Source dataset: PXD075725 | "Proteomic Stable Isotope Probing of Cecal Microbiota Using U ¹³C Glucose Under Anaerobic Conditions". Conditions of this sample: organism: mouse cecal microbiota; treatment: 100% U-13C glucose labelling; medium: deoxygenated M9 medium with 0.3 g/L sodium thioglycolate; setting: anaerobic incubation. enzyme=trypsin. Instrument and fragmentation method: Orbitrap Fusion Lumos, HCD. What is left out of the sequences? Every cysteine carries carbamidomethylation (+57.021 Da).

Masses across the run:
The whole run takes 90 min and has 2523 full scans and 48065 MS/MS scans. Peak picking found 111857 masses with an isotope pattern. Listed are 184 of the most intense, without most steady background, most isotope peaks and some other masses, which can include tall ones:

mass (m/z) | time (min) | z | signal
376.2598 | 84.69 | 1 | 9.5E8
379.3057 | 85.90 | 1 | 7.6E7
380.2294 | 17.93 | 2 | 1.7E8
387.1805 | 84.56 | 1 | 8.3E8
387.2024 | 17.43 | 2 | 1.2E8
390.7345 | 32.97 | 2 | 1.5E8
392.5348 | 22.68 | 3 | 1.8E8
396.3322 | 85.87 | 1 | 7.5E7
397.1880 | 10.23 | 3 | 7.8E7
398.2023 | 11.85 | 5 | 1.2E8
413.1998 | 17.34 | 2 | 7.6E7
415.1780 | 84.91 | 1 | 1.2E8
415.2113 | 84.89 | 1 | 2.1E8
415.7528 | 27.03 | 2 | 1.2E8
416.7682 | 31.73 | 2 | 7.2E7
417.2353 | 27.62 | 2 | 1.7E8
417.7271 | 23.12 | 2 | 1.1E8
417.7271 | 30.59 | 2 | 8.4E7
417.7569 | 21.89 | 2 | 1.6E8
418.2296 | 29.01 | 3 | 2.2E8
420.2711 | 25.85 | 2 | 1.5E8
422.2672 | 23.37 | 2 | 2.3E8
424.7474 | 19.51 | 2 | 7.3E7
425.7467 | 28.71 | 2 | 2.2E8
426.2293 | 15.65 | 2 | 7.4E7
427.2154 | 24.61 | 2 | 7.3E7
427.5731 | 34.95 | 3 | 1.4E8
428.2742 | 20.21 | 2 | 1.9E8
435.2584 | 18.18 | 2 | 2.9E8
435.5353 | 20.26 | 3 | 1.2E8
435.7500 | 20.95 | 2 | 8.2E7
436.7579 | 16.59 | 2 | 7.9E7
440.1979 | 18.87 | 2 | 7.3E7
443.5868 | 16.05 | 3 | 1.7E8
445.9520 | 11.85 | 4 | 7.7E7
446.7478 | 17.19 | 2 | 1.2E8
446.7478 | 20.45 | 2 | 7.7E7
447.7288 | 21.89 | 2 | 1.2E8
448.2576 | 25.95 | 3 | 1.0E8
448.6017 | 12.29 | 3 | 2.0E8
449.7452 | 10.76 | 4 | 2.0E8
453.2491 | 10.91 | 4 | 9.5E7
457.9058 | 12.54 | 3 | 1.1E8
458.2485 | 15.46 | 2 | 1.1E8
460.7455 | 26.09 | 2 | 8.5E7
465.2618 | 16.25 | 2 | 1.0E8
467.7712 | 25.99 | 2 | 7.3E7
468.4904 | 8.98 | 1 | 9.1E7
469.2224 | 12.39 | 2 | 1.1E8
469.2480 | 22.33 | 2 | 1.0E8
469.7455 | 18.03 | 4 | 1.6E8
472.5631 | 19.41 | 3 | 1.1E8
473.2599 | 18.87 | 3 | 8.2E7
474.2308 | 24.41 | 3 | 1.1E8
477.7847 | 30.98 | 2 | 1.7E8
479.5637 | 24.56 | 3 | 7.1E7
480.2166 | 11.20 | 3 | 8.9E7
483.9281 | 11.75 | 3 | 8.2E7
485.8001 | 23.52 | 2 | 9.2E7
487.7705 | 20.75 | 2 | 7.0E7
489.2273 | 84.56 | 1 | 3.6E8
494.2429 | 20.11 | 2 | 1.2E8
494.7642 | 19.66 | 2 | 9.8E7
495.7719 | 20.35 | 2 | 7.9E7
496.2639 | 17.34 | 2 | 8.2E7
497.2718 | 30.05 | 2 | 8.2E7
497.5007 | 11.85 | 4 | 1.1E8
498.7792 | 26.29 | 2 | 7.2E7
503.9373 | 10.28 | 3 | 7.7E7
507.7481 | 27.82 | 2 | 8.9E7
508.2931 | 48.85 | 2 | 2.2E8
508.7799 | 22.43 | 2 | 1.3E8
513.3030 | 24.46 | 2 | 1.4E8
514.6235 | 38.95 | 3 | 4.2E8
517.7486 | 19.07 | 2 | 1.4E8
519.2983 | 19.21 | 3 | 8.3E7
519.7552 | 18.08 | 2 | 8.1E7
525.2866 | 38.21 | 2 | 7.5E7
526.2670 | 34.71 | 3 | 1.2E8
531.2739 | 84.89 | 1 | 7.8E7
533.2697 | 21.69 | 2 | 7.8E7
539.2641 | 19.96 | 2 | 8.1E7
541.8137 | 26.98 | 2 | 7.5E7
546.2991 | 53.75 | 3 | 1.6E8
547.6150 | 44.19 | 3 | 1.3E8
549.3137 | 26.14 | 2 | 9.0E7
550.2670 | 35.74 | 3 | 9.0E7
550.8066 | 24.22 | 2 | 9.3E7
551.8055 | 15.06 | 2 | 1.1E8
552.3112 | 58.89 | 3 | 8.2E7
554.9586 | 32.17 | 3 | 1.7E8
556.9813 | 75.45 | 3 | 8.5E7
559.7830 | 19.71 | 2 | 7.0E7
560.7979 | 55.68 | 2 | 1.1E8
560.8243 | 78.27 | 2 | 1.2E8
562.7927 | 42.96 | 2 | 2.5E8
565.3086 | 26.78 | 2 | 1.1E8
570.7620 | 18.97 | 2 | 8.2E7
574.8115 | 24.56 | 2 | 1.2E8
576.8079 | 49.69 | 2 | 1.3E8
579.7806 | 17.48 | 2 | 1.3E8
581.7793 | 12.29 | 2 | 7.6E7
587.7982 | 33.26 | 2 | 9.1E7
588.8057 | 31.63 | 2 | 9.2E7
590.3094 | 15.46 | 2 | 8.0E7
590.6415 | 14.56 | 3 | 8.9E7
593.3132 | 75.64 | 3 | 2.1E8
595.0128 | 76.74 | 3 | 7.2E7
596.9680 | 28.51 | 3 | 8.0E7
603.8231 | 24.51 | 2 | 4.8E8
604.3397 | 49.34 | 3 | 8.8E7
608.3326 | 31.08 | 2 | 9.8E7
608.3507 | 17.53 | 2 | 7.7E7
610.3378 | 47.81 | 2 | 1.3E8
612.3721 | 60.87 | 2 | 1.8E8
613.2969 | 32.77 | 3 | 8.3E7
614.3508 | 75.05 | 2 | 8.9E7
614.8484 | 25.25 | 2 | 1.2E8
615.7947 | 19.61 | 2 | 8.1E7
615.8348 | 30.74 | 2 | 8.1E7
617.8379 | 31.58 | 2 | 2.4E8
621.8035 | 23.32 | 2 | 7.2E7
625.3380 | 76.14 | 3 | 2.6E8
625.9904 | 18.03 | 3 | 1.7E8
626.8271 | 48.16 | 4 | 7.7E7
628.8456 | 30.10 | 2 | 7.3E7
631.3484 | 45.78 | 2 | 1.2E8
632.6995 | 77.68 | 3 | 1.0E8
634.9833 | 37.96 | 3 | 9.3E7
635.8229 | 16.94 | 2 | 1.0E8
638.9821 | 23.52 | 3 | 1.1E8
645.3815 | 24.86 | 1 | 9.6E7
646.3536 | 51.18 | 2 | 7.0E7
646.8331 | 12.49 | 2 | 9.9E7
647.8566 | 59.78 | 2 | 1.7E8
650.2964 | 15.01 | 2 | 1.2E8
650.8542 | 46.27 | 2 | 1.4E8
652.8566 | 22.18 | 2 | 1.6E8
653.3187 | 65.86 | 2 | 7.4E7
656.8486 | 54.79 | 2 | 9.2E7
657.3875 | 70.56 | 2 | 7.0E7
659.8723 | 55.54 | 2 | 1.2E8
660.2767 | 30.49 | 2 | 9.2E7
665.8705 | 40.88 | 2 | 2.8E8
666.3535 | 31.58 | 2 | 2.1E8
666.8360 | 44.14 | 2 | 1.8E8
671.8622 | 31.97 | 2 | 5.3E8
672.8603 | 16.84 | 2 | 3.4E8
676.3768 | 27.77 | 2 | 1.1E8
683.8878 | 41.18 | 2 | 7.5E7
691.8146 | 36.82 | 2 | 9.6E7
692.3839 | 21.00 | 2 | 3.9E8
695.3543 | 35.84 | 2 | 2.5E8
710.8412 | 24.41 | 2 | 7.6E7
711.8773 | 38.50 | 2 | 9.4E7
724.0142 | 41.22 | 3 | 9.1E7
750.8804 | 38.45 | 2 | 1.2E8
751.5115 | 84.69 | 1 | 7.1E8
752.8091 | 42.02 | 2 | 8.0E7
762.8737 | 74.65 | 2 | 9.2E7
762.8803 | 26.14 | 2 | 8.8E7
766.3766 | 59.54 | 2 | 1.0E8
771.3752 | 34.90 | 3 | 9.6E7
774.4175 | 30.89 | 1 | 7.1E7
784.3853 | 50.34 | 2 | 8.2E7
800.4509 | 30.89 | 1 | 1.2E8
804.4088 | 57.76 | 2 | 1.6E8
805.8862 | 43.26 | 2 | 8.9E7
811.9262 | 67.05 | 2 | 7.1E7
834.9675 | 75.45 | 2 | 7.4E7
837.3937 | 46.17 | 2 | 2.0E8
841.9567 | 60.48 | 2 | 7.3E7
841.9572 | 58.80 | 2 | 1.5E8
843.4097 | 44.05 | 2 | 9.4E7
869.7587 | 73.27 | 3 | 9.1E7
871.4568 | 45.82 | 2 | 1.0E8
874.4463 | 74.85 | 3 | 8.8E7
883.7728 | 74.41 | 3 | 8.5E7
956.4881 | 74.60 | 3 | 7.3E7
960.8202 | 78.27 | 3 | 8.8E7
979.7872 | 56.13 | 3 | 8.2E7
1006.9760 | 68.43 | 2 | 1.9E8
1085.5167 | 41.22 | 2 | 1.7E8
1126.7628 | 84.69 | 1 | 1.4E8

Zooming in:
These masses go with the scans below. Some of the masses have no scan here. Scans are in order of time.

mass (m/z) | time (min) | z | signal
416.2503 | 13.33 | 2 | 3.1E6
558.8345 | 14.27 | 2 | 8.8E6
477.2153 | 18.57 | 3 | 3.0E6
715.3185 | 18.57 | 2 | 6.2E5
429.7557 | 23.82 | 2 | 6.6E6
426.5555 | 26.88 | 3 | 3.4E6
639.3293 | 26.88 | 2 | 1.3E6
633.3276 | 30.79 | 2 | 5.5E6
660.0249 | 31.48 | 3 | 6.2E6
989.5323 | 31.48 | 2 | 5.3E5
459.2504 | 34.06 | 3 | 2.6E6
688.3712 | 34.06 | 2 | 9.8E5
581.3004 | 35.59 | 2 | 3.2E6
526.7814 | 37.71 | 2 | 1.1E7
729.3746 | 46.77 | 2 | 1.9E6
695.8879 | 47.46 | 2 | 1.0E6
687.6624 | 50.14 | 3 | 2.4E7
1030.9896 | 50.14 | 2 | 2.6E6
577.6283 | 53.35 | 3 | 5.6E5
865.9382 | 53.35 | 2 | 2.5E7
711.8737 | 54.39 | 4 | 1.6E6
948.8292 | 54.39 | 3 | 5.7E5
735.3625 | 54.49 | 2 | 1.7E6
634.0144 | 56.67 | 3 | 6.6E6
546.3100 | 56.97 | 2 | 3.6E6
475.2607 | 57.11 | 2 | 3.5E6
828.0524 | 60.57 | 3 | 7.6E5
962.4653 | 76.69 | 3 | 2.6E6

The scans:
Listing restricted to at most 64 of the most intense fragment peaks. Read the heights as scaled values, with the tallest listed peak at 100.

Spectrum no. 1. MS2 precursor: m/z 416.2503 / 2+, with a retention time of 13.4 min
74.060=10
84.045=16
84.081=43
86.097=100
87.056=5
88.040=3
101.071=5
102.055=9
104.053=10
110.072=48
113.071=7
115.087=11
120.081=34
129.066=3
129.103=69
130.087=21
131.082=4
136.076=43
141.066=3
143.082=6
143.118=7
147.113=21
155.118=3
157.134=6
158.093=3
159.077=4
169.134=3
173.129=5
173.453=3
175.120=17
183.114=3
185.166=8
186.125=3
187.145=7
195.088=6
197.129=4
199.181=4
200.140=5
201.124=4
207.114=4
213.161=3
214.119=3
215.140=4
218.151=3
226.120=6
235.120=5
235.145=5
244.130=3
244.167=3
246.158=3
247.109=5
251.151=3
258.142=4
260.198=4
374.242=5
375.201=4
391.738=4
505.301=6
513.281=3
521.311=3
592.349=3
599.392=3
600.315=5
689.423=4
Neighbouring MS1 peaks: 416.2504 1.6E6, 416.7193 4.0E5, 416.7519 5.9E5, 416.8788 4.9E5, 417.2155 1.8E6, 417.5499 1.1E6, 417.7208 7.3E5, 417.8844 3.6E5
Proposed sequence: AAAISTGLK (confidence 0.60); or something unlisted (confidence 0.40)
Fragment annotation:
imm. L/I: 86.10
y1-H2O: 129.10
imm. K-NH3: 84.08
y1: 147.11
y1-NH3: 130.09
a2: 115.09
imm. T: 74.06
b2: 143.08
y5: 505.30
y7: 689.42
y4-NH3^2: 201.12
y2: 260.20
b3: 214.12
a3: 186.13

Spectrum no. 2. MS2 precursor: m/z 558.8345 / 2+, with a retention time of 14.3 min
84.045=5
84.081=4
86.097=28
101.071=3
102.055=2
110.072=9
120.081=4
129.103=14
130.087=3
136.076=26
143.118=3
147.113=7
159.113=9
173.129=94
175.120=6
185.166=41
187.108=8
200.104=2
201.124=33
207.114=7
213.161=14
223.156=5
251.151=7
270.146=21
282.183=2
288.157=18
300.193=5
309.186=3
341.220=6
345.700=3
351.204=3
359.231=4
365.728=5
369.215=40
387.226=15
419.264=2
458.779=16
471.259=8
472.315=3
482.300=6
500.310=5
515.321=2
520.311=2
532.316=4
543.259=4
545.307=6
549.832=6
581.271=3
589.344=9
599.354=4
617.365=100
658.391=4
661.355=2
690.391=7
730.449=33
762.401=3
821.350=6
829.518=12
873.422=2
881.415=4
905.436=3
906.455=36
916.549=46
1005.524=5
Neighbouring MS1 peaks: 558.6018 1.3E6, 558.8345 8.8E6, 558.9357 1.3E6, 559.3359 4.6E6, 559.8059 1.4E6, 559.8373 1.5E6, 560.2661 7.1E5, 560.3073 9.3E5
Proposed sequence: SLSVIPTGSKK (confidence 0.99)
Fragment annotation:
y6: 617.37
a2: 173.13
y9: 916.55
int(VI-CO): 185.17
b4-H2O: 369.22
y7: 730.45
b2: 201.12
imm. L/I: 86.10
b3-H2O: 270.15
b3: 288.16
y9^2: 458.78
b4: 387.23
y1-H2O: 129.10
int(VI): 213.16
y8: 829.52
int(SV-CO): 159.11
int(SV): 187.11
int(PTGSK): 471.26
y1: 147.11
b5-H2O: 482.30
p-H2O^2: 549.83
b5: 500.31
y7^2: 365.73
int(LSV): 300.19
y6-H2O: 599.35
a4: 359.23
imm. K-NH3: 84.08
y1-NH3: 130.09
a5: 472.32
y6^2: 309.19
y4: 419.26
int(LSV-H2O): 282.18
y10^2: 515.32
y5: 520.31

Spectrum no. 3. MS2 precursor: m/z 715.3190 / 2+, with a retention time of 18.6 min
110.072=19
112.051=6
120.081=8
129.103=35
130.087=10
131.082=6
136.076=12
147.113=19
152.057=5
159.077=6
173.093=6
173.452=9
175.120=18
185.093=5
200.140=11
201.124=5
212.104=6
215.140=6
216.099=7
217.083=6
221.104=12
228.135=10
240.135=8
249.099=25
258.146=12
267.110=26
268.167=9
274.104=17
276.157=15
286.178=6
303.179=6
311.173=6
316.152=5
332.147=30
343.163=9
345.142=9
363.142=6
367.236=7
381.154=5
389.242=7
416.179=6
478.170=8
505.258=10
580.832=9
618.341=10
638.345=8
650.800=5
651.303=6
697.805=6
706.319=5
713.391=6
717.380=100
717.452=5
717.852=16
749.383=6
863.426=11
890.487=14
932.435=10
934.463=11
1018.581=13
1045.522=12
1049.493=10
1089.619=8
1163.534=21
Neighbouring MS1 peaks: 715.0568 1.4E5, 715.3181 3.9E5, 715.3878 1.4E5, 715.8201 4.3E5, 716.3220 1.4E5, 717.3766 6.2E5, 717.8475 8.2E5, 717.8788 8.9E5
Proposed sequence: EHNDANMLAMGAR (confidence 0.99)
Fragment annotation:
b2: 267.11
b2-H2O: 249.10
y11: 1163.53
imm. H: 110.07
y1: 175.12
y9: 934.46
y8: 863.43
y5: 505.26
y6: 618.34
y10: 1049.49
b4-H2O: 478.17
b3-H2O: 363.14
y7: 749.38
y12^2 isotope: 651.30
y3: 303.18
y12^2: 650.80
p-H2O^2: 706.32
b3: 381.15

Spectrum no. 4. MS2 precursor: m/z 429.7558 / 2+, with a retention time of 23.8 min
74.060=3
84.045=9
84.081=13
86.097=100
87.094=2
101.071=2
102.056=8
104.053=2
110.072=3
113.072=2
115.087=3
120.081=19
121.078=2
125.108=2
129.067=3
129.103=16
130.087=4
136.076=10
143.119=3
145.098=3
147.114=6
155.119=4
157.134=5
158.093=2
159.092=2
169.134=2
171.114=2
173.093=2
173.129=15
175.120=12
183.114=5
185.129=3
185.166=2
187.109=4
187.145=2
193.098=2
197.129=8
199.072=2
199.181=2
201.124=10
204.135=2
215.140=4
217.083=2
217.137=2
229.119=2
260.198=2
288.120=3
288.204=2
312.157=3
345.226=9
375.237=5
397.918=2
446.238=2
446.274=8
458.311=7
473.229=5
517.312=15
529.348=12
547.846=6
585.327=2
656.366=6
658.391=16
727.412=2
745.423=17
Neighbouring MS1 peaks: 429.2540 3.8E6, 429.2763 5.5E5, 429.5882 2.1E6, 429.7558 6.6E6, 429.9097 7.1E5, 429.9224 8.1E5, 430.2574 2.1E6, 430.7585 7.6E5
Proposed sequence: LSEALGLR (confidence 0.99)
Fragment annotation:
imm. L/I: 86.10
y7: 745.42
y6: 658.39
a2: 173.13
y5: 529.35
y1: 175.12
b2: 201.12
y3: 345.23
imm. E-H2O: 84.05
imm. E: 102.06
y4: 458.31
int(AL-CO): 157.13
b2-H2O: 183.11
int(LG-CO): 143.12
b3-H2O: 312.16
int(SEA): 288.12
int(AL): 185.13
int(SE): 217.08
y1-NH3: 158.09
int(LG): 171.11
y7-H2O: 727.41
y2: 288.20
int(SE-H2O): 199.07

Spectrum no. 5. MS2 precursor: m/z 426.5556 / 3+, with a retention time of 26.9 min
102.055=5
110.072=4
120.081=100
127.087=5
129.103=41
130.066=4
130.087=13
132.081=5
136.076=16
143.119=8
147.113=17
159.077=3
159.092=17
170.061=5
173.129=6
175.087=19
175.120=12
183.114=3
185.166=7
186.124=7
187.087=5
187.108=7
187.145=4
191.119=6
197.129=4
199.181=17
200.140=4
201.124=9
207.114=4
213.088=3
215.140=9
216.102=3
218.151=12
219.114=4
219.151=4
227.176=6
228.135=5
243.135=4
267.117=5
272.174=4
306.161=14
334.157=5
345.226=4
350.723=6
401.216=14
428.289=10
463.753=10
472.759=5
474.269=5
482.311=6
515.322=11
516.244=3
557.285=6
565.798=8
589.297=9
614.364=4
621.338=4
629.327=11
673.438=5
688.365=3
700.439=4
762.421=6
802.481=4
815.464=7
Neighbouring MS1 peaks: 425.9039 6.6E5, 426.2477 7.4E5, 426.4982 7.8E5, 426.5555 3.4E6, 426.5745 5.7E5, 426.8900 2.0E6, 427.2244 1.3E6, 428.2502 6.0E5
Proposed sequence: FWEDGKSPLAK (confidence 0.99)
Fragment annotation:
imm. F: 120.08
y1-H2O: 129.10
y1: 147.11
imm. W: 159.09
a2: 306.16
y1-NH3: 130.09
y2: 218.15
y5: 515.32
y4: 428.29
y9-H2O^2: 463.75
y2-NH3: 201.12
y10^2: 565.80
y8: 815.46
int(GK): 186.12
y7^2: 350.72
y10-NH3^2: 557.29
b2: 334.16
y9^2: 472.76
imm. E: 102.06
y2-H2O: 200.14
y7: 700.44

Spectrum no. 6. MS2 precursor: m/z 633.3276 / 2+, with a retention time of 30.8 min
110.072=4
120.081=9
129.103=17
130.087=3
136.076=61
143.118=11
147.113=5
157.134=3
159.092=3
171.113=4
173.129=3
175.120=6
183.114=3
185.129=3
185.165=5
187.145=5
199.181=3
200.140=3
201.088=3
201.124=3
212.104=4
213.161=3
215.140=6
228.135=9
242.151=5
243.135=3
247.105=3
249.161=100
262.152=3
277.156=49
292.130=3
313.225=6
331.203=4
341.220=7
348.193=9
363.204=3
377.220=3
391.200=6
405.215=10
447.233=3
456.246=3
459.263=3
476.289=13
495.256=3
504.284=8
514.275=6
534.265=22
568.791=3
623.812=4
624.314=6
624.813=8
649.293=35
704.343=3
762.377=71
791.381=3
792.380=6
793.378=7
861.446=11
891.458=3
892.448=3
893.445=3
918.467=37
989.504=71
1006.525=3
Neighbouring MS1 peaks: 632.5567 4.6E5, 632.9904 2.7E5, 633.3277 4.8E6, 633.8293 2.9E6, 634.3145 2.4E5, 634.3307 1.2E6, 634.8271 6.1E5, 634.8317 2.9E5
Proposed sequence: YLAGVLDSNASR (confidence 0.99)
Fragment annotation:
a2: 249.16
y10: 989.50
y7: 762.38
imm. Y: 136.08
b2: 277.16
y9: 918.47
y6: 649.29
y5: 534.27
a5: 476.29
y8: 861.45
b4: 405.22
b3: 348.19
int(AGV): 228.14
p-NH3^2: 624.81
b5: 504.28
int(LAGV): 341.22
y1: 175.12
int(VL-CO): 185.17
int(LAG): 242.15
int(LA): 185.13
y4: 447.23
a4: 377.22
int(LA-CO): 157.13
y2: 262.15
y10^2: 495.26
int(VL): 213.16

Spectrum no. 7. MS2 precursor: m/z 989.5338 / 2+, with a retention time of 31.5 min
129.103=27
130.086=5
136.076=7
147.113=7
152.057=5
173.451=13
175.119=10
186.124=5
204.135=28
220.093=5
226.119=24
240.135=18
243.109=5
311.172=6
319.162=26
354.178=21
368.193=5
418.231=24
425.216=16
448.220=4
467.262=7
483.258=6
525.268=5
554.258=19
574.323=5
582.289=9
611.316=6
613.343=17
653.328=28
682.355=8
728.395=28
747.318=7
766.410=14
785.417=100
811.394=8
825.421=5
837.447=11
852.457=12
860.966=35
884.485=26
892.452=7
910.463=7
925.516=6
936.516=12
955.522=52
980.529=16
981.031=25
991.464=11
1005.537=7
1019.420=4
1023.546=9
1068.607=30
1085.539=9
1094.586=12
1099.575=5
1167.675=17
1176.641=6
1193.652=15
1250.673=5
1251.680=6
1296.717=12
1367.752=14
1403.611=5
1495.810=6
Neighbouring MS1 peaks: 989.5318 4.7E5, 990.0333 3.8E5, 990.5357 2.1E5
Proposed sequence: EKPQQAEVIAVGPGGVVDGK (confidence 0.99)
Fragment annotation:
y9: 785.42
y11: 955.52
y18^2: 860.97
y12: 1068.61
int(PQQAEV): 653.33
y8: 728.40
y2: 204.14
y1-H2O: 129.10
y10: 884.49
y3: 319.16
p-NH3^2: 981.03
int(PQ): 226.12
y4: 418.23
int(PQQ): 354.18
int(PQQAE): 554.26
b2-H2O: 240.14
y13: 1167.68
int(PQQA): 425.22
p-H2O^2: 980.53
b11: 1193.65
y15: 1367.75
b10: 1094.59
y18-NH3^2: 852.46
y14: 1296.72
b9: 1023.55
b7: 811.39
b6: 682.36
b8: 910.46
y1: 147.11
b9-H2O: 1005.54
b8-H2O: 892.45
y16: 1495.81
int(VGPG): 311.17
b4: 483.26
b5: 611.32
b12 isotope: 1251.68
b12: 1250.67
y1-NH3: 130.09
y2-H2O: 186.12
y6: 574.32
int(PGGVVD): 525.27

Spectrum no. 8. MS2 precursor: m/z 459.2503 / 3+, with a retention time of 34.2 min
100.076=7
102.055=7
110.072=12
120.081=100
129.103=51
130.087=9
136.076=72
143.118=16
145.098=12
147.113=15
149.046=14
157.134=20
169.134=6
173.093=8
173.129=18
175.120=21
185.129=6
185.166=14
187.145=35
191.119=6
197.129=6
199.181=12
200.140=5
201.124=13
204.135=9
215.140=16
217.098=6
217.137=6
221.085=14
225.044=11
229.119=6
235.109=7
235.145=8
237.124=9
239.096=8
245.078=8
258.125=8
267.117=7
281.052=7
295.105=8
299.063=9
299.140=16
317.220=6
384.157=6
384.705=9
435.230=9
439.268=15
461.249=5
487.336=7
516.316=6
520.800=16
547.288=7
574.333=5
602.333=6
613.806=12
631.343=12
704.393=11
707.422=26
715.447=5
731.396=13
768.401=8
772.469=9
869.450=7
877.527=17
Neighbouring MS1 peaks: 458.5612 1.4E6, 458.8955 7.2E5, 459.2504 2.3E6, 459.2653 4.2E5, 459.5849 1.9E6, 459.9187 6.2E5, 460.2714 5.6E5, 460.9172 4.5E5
Proposed sequence: ATYYGIGYALKR (confidence 0.99)
Fragment annotation:
imm. Y: 136.08
y6: 707.42
y1: 175.12
y8: 877.53
y9^2: 520.80
y8^2: 439.27
a2: 145.10
b2: 173.09
y4: 487.34
y10^2: 602.33
int(YYG): 384.16
y3-NH3^2: 200.14

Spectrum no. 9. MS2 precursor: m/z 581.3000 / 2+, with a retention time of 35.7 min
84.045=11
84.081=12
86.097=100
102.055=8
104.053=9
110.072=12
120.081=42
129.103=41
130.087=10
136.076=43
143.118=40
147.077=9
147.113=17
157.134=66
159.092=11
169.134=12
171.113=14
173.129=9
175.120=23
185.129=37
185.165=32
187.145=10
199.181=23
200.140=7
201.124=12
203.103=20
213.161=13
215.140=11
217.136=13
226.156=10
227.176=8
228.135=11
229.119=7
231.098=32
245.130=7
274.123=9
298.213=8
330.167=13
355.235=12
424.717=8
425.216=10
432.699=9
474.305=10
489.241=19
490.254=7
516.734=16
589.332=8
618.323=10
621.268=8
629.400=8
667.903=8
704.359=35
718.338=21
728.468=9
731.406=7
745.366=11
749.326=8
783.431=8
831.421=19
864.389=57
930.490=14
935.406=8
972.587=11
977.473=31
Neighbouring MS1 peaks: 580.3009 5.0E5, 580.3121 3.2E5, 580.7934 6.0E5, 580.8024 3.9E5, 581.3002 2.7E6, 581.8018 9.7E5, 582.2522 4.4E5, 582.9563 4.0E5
Proposed sequence: ALLCDDSIVR (confidence 0.99)
Fragment annotation:
imm. L/I: 86.10
a2: 157.13
y7: 864.39
b2: 185.13
y6: 704.36
y8: 977.47
y1: 175.12
y8^2: 489.24
y4: 474.31
y7^2: 432.70
b3: 298.21
y5: 589.33

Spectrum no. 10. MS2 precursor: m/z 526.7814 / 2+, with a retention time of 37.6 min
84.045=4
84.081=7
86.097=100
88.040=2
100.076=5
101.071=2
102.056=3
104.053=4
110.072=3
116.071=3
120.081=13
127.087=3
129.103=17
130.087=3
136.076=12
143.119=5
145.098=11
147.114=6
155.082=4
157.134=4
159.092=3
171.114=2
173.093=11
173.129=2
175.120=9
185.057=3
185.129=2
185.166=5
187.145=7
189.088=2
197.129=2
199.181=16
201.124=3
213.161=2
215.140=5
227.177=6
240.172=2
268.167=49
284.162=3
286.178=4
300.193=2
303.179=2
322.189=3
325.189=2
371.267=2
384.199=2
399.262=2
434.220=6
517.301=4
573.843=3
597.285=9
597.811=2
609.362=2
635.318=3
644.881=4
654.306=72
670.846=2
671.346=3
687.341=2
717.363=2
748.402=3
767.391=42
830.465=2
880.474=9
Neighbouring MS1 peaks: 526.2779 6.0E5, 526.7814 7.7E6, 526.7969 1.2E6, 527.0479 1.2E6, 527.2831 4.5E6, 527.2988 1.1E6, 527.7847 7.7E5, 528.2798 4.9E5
Proposed sequence: ATILGYMQR (confidence 0.99)
Fragment annotation:
imm. L/I: 86.10
y5: 654.31
b3-H2O: 268.17
y6: 767.39
int(IL-CO): 199.18
imm. Y: 136.08
a2: 145.10
b2: 173.09
y4: 597.29
y7: 880.47
y1: 175.12
int(TI-CO): 187.15
int(IL): 227.18
y3: 434.22
int(TI): 215.14
int(LG-CO): 143.12
b2-H2O: 155.08
imm. Q-NH3: 84.05
b3: 286.18
imm. M: 104.05
int(TI-H2O): 197.13
y2: 303.18
int(LG): 171.11
y6^2: 384.20
a4: 371.27
b4: 399.26
imm. Q: 101.07

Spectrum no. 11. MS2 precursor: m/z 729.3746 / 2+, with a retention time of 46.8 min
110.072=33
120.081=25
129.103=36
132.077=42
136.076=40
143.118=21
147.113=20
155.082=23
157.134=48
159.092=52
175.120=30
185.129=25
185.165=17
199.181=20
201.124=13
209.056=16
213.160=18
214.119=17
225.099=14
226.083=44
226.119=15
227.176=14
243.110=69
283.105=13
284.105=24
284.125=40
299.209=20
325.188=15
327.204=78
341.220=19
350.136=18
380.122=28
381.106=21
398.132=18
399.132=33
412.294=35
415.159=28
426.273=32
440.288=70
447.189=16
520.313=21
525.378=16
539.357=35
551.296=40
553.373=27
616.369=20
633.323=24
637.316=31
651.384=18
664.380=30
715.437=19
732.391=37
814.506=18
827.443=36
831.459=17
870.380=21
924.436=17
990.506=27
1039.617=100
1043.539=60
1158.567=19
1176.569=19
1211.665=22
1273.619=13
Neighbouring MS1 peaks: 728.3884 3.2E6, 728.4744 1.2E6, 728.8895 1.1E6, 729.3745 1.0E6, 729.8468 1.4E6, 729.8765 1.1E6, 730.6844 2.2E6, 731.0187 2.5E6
Proposed sequence: LAPGEYYIYVNR (confidence 0.99)
Fragment annotation:
a2: 157.13
imm. Y: 136.08
y4: 551.30
y6: 827.44
y10^2: 637.32
y5: 664.38
y1: 175.12
y7: 990.51
b2: 185.13
y9-H2O: 1158.57
y9: 1176.57
y10: 1273.62

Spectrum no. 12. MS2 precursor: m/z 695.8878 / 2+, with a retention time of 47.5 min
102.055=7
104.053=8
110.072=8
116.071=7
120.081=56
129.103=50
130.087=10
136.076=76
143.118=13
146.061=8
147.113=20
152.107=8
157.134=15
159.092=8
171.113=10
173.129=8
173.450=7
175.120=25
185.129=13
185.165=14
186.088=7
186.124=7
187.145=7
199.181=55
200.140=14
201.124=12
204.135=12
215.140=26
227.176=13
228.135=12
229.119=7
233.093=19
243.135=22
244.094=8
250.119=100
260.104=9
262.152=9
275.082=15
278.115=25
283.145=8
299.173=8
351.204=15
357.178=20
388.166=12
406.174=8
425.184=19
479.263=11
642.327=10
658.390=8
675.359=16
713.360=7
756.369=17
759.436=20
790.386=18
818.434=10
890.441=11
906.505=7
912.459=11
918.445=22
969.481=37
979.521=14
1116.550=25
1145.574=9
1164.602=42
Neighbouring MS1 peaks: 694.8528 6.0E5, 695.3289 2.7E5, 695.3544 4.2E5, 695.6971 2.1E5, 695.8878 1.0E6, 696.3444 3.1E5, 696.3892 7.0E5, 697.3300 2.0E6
Proposed sequence: IIGGAGYTAGELLR (confidence 0.80); or something unlisted (confidence 0.20)
Fragment annotation:
imm. Y: 136.08
a2: 199.18
y12: 1164.60
y1: 175.12
y7: 759.44
y9: 979.52
b2: 227.18
int(IGG): 228.14
y6: 658.39
int(IGGA): 299.17
imm. E: 102.06
int(GGA): 186.09

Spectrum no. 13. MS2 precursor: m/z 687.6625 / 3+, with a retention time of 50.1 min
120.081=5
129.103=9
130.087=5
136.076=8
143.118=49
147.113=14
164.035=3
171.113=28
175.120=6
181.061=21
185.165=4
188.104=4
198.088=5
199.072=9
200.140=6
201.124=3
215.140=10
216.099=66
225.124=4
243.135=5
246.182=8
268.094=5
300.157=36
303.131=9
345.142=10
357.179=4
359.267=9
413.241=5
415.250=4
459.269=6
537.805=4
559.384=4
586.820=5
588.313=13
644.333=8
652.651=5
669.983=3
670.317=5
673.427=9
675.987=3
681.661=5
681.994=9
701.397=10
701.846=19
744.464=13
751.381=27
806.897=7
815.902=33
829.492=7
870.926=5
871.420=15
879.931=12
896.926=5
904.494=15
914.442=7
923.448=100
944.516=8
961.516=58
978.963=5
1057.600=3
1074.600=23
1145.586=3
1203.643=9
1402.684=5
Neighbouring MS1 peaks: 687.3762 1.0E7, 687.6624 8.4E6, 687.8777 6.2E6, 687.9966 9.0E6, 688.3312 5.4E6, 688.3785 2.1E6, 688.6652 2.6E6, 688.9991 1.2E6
Proposed sequence: SQSQEVDDDIDKIENVAR (confidence 0.99)
Fragment annotation:
y16^2: 923.45
b2: 216.10
y14^2: 815.90
y13^2: 751.38
y12^2: 701.85
y15-NH3^2: 871.42
y5: 588.31
y15^2: 879.93
y6: 701.40
int(SQE): 345.14
int(IE-CO): 215.14
b3: 303.13
p-NH3^3: 681.99
b2-NH3: 199.07
y8: 944.52
y11^2: 644.33
y7: 829.49
y16-H2O^2: 914.44
y14-H2O^2: 806.90
y4: 459.27
y1: 175.12
p-H2O^3: 681.66
b2-H2O: 198.09
y10^2: 586.82
y17-NH3^2: 978.96
y12: 1402.68
int(IE): 243.14
y15-H2O^2: 870.93
int(QEV): 357.18
a2: 188.10
int(IE-H2O): 225.12
y7^2: 415.25
y9: 1057.60
Probably mixed in: GIELGCANSILVK [z=2] - y1 147.11, b2 171.11, y2 246.18, b3 300.16, y3 359.27, b4 413.24, y5 559.38, y6 673.43, y7 744.46, y8 904.49, y9 961.52, y10 1074.60, y11 1203.64

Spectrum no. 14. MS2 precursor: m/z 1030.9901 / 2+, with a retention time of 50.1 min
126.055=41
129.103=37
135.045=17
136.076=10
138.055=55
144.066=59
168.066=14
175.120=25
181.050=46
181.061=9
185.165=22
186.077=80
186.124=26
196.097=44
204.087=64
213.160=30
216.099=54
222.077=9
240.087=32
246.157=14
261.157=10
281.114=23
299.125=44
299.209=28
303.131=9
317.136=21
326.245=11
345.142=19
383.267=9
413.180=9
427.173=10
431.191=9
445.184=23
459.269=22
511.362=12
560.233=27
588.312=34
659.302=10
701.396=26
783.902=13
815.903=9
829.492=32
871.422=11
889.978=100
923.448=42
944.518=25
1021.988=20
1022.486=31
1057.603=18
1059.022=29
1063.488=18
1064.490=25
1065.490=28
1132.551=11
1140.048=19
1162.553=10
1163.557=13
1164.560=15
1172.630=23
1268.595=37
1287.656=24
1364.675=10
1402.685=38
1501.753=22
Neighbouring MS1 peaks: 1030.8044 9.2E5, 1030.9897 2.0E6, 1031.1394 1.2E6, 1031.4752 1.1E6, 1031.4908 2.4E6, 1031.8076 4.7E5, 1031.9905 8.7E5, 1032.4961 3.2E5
The same neutral mass as scan 13, at another charge and at about the same time. Recurring here: that scan's y5, y6, y7, y8, y9, y12, y14^2 and y16^2.
Proposed sequence: SQSQEVDDDIDKIENVAR (confidence 0.99)
Fragment annotation:
b2: 216.10
y16^2: 923.45
y12: 1402.69
y5: 588.31
y7: 829.49
p-NH3^2: 1022.49
b5: 560.23
y6: 701.40
y8: 944.52
y1: 175.12
y11: 1287.66
y10: 1172.63
y4: 459.27
y13: 1501.75
p-H2O^2: 1021.99
int(SQE): 345.14
y9: 1057.60
y2: 246.16
y15-NH3^2: 871.42
b6: 659.30
b3: 303.13
b4: 431.19
y14^2: 815.90
b4-H2O: 413.18

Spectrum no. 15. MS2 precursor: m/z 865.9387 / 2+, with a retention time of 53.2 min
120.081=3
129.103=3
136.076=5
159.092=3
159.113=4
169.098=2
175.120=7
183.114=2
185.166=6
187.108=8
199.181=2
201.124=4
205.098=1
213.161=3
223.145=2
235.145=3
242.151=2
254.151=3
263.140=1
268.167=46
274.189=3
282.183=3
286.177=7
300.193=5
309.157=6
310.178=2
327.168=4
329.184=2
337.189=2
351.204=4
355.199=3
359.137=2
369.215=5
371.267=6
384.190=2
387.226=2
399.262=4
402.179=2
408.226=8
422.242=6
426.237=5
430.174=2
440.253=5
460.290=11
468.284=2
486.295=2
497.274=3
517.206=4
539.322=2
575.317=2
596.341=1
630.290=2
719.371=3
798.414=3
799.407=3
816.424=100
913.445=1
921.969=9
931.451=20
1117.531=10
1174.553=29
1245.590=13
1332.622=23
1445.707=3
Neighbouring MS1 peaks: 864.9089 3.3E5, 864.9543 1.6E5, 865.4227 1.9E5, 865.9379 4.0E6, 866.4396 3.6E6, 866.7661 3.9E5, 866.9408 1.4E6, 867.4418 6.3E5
Proposed sequence: VSVISAGWDPGSDSVVR (confidence 0.99)
Fragment annotation:
y8: 816.42
b3-H2O: 268.17
y11: 1174.55
y13: 1332.62
y9: 931.45
y12: 1245.59
y4: 460.29
y10: 1117.53
b2: 187.11
b3: 286.18
y1: 175.12
a4: 371.27
int(VI-CO): 185.17
int(SVI): 300.19
a2: 159.11
b4: 399.26
int(IS): 201.12
y14: 1445.71
int(SVI-H2O): 282.18
imm. W: 159.09
y8-H2O: 798.41
y2: 274.19
y7: 719.37
int(VI): 213.16
b6-H2O: 539.32
int(GWD): 359.14
b2-H2O: 169.10
int(AGWD): 430.17
b5-H2O: 468.28
b5: 486.30
int(ISAG): 329.18
int(SVIS): 387.23
int(SAGW): 402.18
y5: 575.32
int(IS-H2O): 183.11
b7-H2O: 596.34
y9-H2O: 913.45

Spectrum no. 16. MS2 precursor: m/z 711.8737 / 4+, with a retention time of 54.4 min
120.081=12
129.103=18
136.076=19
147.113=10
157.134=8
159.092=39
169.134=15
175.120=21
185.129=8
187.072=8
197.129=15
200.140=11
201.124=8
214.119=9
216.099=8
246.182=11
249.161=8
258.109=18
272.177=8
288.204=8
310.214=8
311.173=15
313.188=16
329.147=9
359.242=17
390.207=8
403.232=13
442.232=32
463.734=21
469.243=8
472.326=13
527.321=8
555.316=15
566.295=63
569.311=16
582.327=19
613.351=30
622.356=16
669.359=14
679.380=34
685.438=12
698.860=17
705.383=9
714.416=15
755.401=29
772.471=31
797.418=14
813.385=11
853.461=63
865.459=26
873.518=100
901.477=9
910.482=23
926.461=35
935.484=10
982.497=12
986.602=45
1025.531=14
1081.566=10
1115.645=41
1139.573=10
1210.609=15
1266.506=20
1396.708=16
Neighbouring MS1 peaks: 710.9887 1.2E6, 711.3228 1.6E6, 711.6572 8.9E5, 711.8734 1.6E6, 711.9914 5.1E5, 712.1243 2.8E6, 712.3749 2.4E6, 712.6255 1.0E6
Proposed sequence: GPKGELSQEVNPVISVEVENNHIEVK (confidence 0.99)
Fragment annotation:
y7: 853.46
b9: 926.46
y13^2: 755.40
y16^2: 910.48
b9^2: 463.73
b6: 582.33
y1-H2O: 129.10
y12^2: 698.86
y15^3: 569.31
y5^2: 313.19
y12: 1396.71
y10: 1210.61
int(VNP): 311.17
b8: 797.42
b10: 1025.53
b7: 669.36
y8: 982.50
y2: 246.18
y1: 147.11
b11: 1139.57
y9: 1081.57
y16-H2O^2: 901.48
b5: 469.24
b8-H2O^2: 390.21
int(PVI): 310.21

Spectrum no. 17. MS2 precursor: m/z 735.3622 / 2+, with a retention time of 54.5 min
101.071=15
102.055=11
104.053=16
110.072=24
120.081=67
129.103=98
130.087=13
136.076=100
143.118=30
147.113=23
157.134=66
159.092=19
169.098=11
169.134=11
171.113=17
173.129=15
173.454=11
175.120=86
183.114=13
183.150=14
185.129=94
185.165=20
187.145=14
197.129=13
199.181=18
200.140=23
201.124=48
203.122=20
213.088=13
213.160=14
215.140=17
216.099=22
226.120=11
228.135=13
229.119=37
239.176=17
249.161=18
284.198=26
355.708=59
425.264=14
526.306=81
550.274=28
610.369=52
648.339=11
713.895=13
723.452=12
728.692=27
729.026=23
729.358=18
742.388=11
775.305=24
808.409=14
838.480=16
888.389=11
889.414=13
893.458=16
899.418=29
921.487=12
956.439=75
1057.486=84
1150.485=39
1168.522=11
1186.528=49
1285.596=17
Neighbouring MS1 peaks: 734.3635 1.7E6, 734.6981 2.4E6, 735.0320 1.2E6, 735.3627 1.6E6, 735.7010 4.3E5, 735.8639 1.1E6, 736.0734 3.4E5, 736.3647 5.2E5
Proposed sequence: LAVETGYWNNFR (confidence 0.99)
Fragment annotation:
imm. Y: 136.08
b2: 185.13
y1: 175.12
y8: 1057.49
y7: 956.44
imm. F: 120.08
a2: 157.13
y9: 1186.53
int(VE-CO): 201.12
int(VE): 229.12
int(AV-CO): 143.12
y6: 899.42
y4: 550.27
b3: 284.20
imm. W: 159.09
int(AV): 171.11
y10: 1285.60
y9-H2O: 1168.52
imm. E: 102.06

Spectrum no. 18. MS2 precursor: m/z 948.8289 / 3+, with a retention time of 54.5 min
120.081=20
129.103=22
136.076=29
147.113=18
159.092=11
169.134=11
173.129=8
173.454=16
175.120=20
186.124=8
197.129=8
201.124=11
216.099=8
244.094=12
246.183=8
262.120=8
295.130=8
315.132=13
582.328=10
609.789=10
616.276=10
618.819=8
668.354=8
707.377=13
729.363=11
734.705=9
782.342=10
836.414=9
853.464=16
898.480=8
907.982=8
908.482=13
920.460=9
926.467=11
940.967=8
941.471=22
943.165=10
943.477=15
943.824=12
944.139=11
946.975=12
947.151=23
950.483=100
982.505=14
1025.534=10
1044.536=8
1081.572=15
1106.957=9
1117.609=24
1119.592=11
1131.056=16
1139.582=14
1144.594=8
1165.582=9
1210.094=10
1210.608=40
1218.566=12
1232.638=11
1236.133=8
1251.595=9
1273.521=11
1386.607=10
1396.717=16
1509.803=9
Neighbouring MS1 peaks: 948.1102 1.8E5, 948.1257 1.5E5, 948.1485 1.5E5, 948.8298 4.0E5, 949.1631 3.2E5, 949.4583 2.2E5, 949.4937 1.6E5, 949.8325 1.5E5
Same neutral mass as scan 16, at another charge and at about the same time. Shared peaks include scan 16's b11, y1, y2, y7, y8, y9, y10 and y12.
Proposed sequence: GPKGELSQEVNPVISVEVENNHIEVK (confidence 0.99)
Fragment annotation:
y10: 1210.61
y1-H2O: 129.10
y1: 147.11
y12: 1396.72
y7: 853.46
y9: 1081.57
y8: 982.51
b11: 1139.58
b9: 926.47
p-NH3^3: 943.17
b6: 582.33
b10: 1025.53
y13: 1509.80
y2: 246.18
b20-H2O^2: 1044.54
b13^2: 668.35
b12^2: 618.82

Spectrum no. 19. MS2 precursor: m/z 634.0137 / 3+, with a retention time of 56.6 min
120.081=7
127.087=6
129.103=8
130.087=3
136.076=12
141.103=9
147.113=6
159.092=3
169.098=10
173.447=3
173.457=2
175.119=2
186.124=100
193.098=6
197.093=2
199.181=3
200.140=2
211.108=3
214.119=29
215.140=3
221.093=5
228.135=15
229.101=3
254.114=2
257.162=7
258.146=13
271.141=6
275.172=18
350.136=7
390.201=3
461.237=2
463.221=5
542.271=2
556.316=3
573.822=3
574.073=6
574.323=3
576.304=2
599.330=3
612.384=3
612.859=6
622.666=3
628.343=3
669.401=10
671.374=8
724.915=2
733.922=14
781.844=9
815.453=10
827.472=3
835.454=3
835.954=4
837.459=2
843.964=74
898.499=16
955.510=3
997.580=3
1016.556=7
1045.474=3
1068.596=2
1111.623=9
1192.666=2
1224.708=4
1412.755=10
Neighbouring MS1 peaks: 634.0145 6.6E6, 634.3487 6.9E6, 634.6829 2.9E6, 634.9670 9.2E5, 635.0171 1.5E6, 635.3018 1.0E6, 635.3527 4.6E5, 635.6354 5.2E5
Proposed sequence: no confident match

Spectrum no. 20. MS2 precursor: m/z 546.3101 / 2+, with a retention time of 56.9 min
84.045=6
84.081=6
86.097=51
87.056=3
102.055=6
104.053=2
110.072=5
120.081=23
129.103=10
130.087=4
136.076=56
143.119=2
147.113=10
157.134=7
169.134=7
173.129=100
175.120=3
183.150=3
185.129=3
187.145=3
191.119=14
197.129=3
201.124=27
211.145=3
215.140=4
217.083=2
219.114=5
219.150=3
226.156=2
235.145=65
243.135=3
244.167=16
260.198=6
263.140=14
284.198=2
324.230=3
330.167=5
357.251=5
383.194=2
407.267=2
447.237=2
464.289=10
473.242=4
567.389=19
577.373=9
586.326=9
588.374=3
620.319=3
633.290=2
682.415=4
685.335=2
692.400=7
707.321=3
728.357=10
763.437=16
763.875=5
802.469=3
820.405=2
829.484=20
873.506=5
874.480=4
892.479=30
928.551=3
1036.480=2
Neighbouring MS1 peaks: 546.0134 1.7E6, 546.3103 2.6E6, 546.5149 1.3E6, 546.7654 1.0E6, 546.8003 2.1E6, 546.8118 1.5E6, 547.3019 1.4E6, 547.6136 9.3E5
Proposed sequence: YVFDPILPK (confidence 0.99)
Fragment annotation:
a2: 235.15
imm. Y: 136.08
imm. L/I: 86.10
imm. F: 120.08
y7: 829.48
y5: 567.39
y2: 244.17
b2: 263.14
y1-H2O: 129.10
y1: 147.11
imm. K-NH3: 84.08
y3: 357.25
int(FDPI): 473.24
y1-NH3: 130.09
y6: 682.42
int(PIL): 324.23
int(PI): 211.15
int(PI-CO): 183.15
y8: 928.55
y2-H2O: 226.16
y5^2: 284.20
Probably mixed in: LGYHVDYTPVSELMEYHK [z=4] - y3 447.24, b6 685.34, y5 707.32, y6 820.41, y8 1036.48

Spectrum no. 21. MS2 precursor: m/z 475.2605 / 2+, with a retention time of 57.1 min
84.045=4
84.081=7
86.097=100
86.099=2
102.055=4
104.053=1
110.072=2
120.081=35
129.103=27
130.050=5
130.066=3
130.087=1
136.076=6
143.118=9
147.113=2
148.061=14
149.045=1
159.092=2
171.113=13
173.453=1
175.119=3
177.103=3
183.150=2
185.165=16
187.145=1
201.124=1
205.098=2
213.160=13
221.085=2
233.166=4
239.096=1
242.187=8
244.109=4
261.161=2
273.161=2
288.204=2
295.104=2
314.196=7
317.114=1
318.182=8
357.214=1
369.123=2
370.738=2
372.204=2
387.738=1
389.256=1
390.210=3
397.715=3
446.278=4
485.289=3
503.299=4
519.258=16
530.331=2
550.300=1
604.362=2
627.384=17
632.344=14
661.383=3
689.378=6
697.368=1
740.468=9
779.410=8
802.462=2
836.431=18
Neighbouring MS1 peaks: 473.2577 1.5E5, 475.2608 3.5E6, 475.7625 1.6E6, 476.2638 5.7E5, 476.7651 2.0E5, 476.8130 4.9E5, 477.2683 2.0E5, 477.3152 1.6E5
Proposed sequence: LGFLKGWE (confidence 0.98)
Fragment annotation:
imm. L/I: 86.10
imm. F: 120.08
y7: 836.43
y4: 519.26
y1: 148.06
y5: 632.34
b2: 171.11
a2: 143.12
y6: 779.41
b3: 318.18
int(LK): 242.19
imm. K-NH3: 84.08
y1-H2O: 130.05
int(GFLK): 446.28
imm. E-H2O: 84.05
int(GW): 244.11
imm. E: 102.06
int(FL-CO): 233.17
y6^2: 390.21
int(GF-CO): 177.10
int(LKGW): 485.29
imm. W: 159.09
int(GF): 205.10
b7: 802.46
int(KGW): 372.20
int(FL): 261.16
int(FLK): 389.26

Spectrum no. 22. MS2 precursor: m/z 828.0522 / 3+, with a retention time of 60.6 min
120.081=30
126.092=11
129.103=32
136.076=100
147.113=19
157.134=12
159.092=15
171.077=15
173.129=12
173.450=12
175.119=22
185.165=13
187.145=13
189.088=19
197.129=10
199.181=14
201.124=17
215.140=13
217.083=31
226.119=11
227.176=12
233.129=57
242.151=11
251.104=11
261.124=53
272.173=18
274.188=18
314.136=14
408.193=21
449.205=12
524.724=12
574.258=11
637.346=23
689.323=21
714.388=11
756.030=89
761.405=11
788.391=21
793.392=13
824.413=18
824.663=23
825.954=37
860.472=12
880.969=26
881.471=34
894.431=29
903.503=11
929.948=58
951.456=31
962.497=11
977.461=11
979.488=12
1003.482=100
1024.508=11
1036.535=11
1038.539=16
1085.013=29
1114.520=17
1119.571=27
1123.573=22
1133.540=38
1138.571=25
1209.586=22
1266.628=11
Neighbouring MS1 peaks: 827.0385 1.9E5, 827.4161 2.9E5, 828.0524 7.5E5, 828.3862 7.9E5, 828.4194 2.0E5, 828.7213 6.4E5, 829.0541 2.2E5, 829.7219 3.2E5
Proposed sequence: TDPYFASDETHVMQVESVDALK (confidence 0.90)
Fragment annotation:
y18^2: 1003.48
imm. Y: 136.08
y20^3: 756.03
y17^2: 929.95
y20^2: 1133.54
y1-H2O: 129.10
b2: 217.08
imm. F: 120.08
y19^2: 1085.01
y16^2: 894.43
y10: 1119.57
int(PYF): 408.19
a2: 189.09
y1: 147.11
b3: 314.14
y14^2: 793.39
y8: 860.47
y7: 761.41

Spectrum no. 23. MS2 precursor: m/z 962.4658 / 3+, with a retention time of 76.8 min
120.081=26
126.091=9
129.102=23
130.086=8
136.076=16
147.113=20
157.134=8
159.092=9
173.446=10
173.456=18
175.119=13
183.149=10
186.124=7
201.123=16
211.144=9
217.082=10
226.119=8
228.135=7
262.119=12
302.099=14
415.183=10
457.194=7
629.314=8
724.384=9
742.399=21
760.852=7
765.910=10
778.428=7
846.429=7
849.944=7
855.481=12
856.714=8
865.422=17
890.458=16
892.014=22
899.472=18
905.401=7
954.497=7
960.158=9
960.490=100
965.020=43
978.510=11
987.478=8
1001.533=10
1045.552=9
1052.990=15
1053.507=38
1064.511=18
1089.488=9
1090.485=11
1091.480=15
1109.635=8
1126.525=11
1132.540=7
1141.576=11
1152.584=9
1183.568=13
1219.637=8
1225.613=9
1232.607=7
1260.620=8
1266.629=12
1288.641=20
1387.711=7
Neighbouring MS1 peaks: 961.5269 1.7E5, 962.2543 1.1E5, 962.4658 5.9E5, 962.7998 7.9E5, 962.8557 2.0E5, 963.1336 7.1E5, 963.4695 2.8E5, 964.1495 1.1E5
Proposed sequence: FNIDSDKIMPTEEVNVYNMAQWLK (confidence 0.90)
Fragment annotation:
y8: 1053.51
imm. F: 120.08
y1-H2O: 129.10
y1: 147.11
b9: 1064.51
y7: 890.46
imm. Y: 136.08
y10: 1266.63
b2: 262.12
imm. W: 159.09
y9: 1152.58
y1-NH3: 130.09
b13^2: 760.85
int(PTEE): 457.19

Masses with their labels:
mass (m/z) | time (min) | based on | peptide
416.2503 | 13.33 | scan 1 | AAAISTGLK (uncertain)
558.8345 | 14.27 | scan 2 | SLSVIPTGSKK
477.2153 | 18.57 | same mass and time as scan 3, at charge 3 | EHNDANMLAMGAR
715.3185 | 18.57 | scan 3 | EHNDANMLAMGAR
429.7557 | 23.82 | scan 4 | LSEALGLR
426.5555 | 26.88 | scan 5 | FWEDGKSPLAK
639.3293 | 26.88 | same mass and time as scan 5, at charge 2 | FWEDGKSPLAK
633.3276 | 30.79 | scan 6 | YLAGVLDSNASR
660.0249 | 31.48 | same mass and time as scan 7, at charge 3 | EKPQQAEVIAVGPGGVVDGK
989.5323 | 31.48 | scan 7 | EKPQQAEVIAVGPGGVVDGK
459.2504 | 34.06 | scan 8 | ATYYGIGYALKR
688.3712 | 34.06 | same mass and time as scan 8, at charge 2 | ATYYGIGYALKR
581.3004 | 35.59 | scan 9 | ALLCDDSIVR
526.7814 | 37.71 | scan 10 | ATILGYMQR
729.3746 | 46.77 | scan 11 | LAPGEYYIYVNR
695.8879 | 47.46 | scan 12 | IIGGAGYTAGELLR (uncertain)
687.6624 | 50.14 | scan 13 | SQSQEVDDDIDKIENVAR
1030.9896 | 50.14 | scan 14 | SQSQEVDDDIDKIENVAR
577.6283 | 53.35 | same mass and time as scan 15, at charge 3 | VSVISAGWDPGSDSVVR
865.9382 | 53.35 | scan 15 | VSVISAGWDPGSDSVVR
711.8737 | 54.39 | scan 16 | GPKGELSQEVNPVISVEVENNHIEVK
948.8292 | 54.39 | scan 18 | GPKGELSQEVNPVISVEVENNHIEVK
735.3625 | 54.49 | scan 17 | LAVETGYWNNFR
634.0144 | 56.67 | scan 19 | unknown
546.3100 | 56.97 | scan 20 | YVFDPILPK
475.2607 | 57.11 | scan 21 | LGFLKGWE
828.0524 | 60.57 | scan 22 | TDPYFASDETHVMQVESVDALK
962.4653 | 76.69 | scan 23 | FNIDSDKIMPTEEVNVYNMAQWLK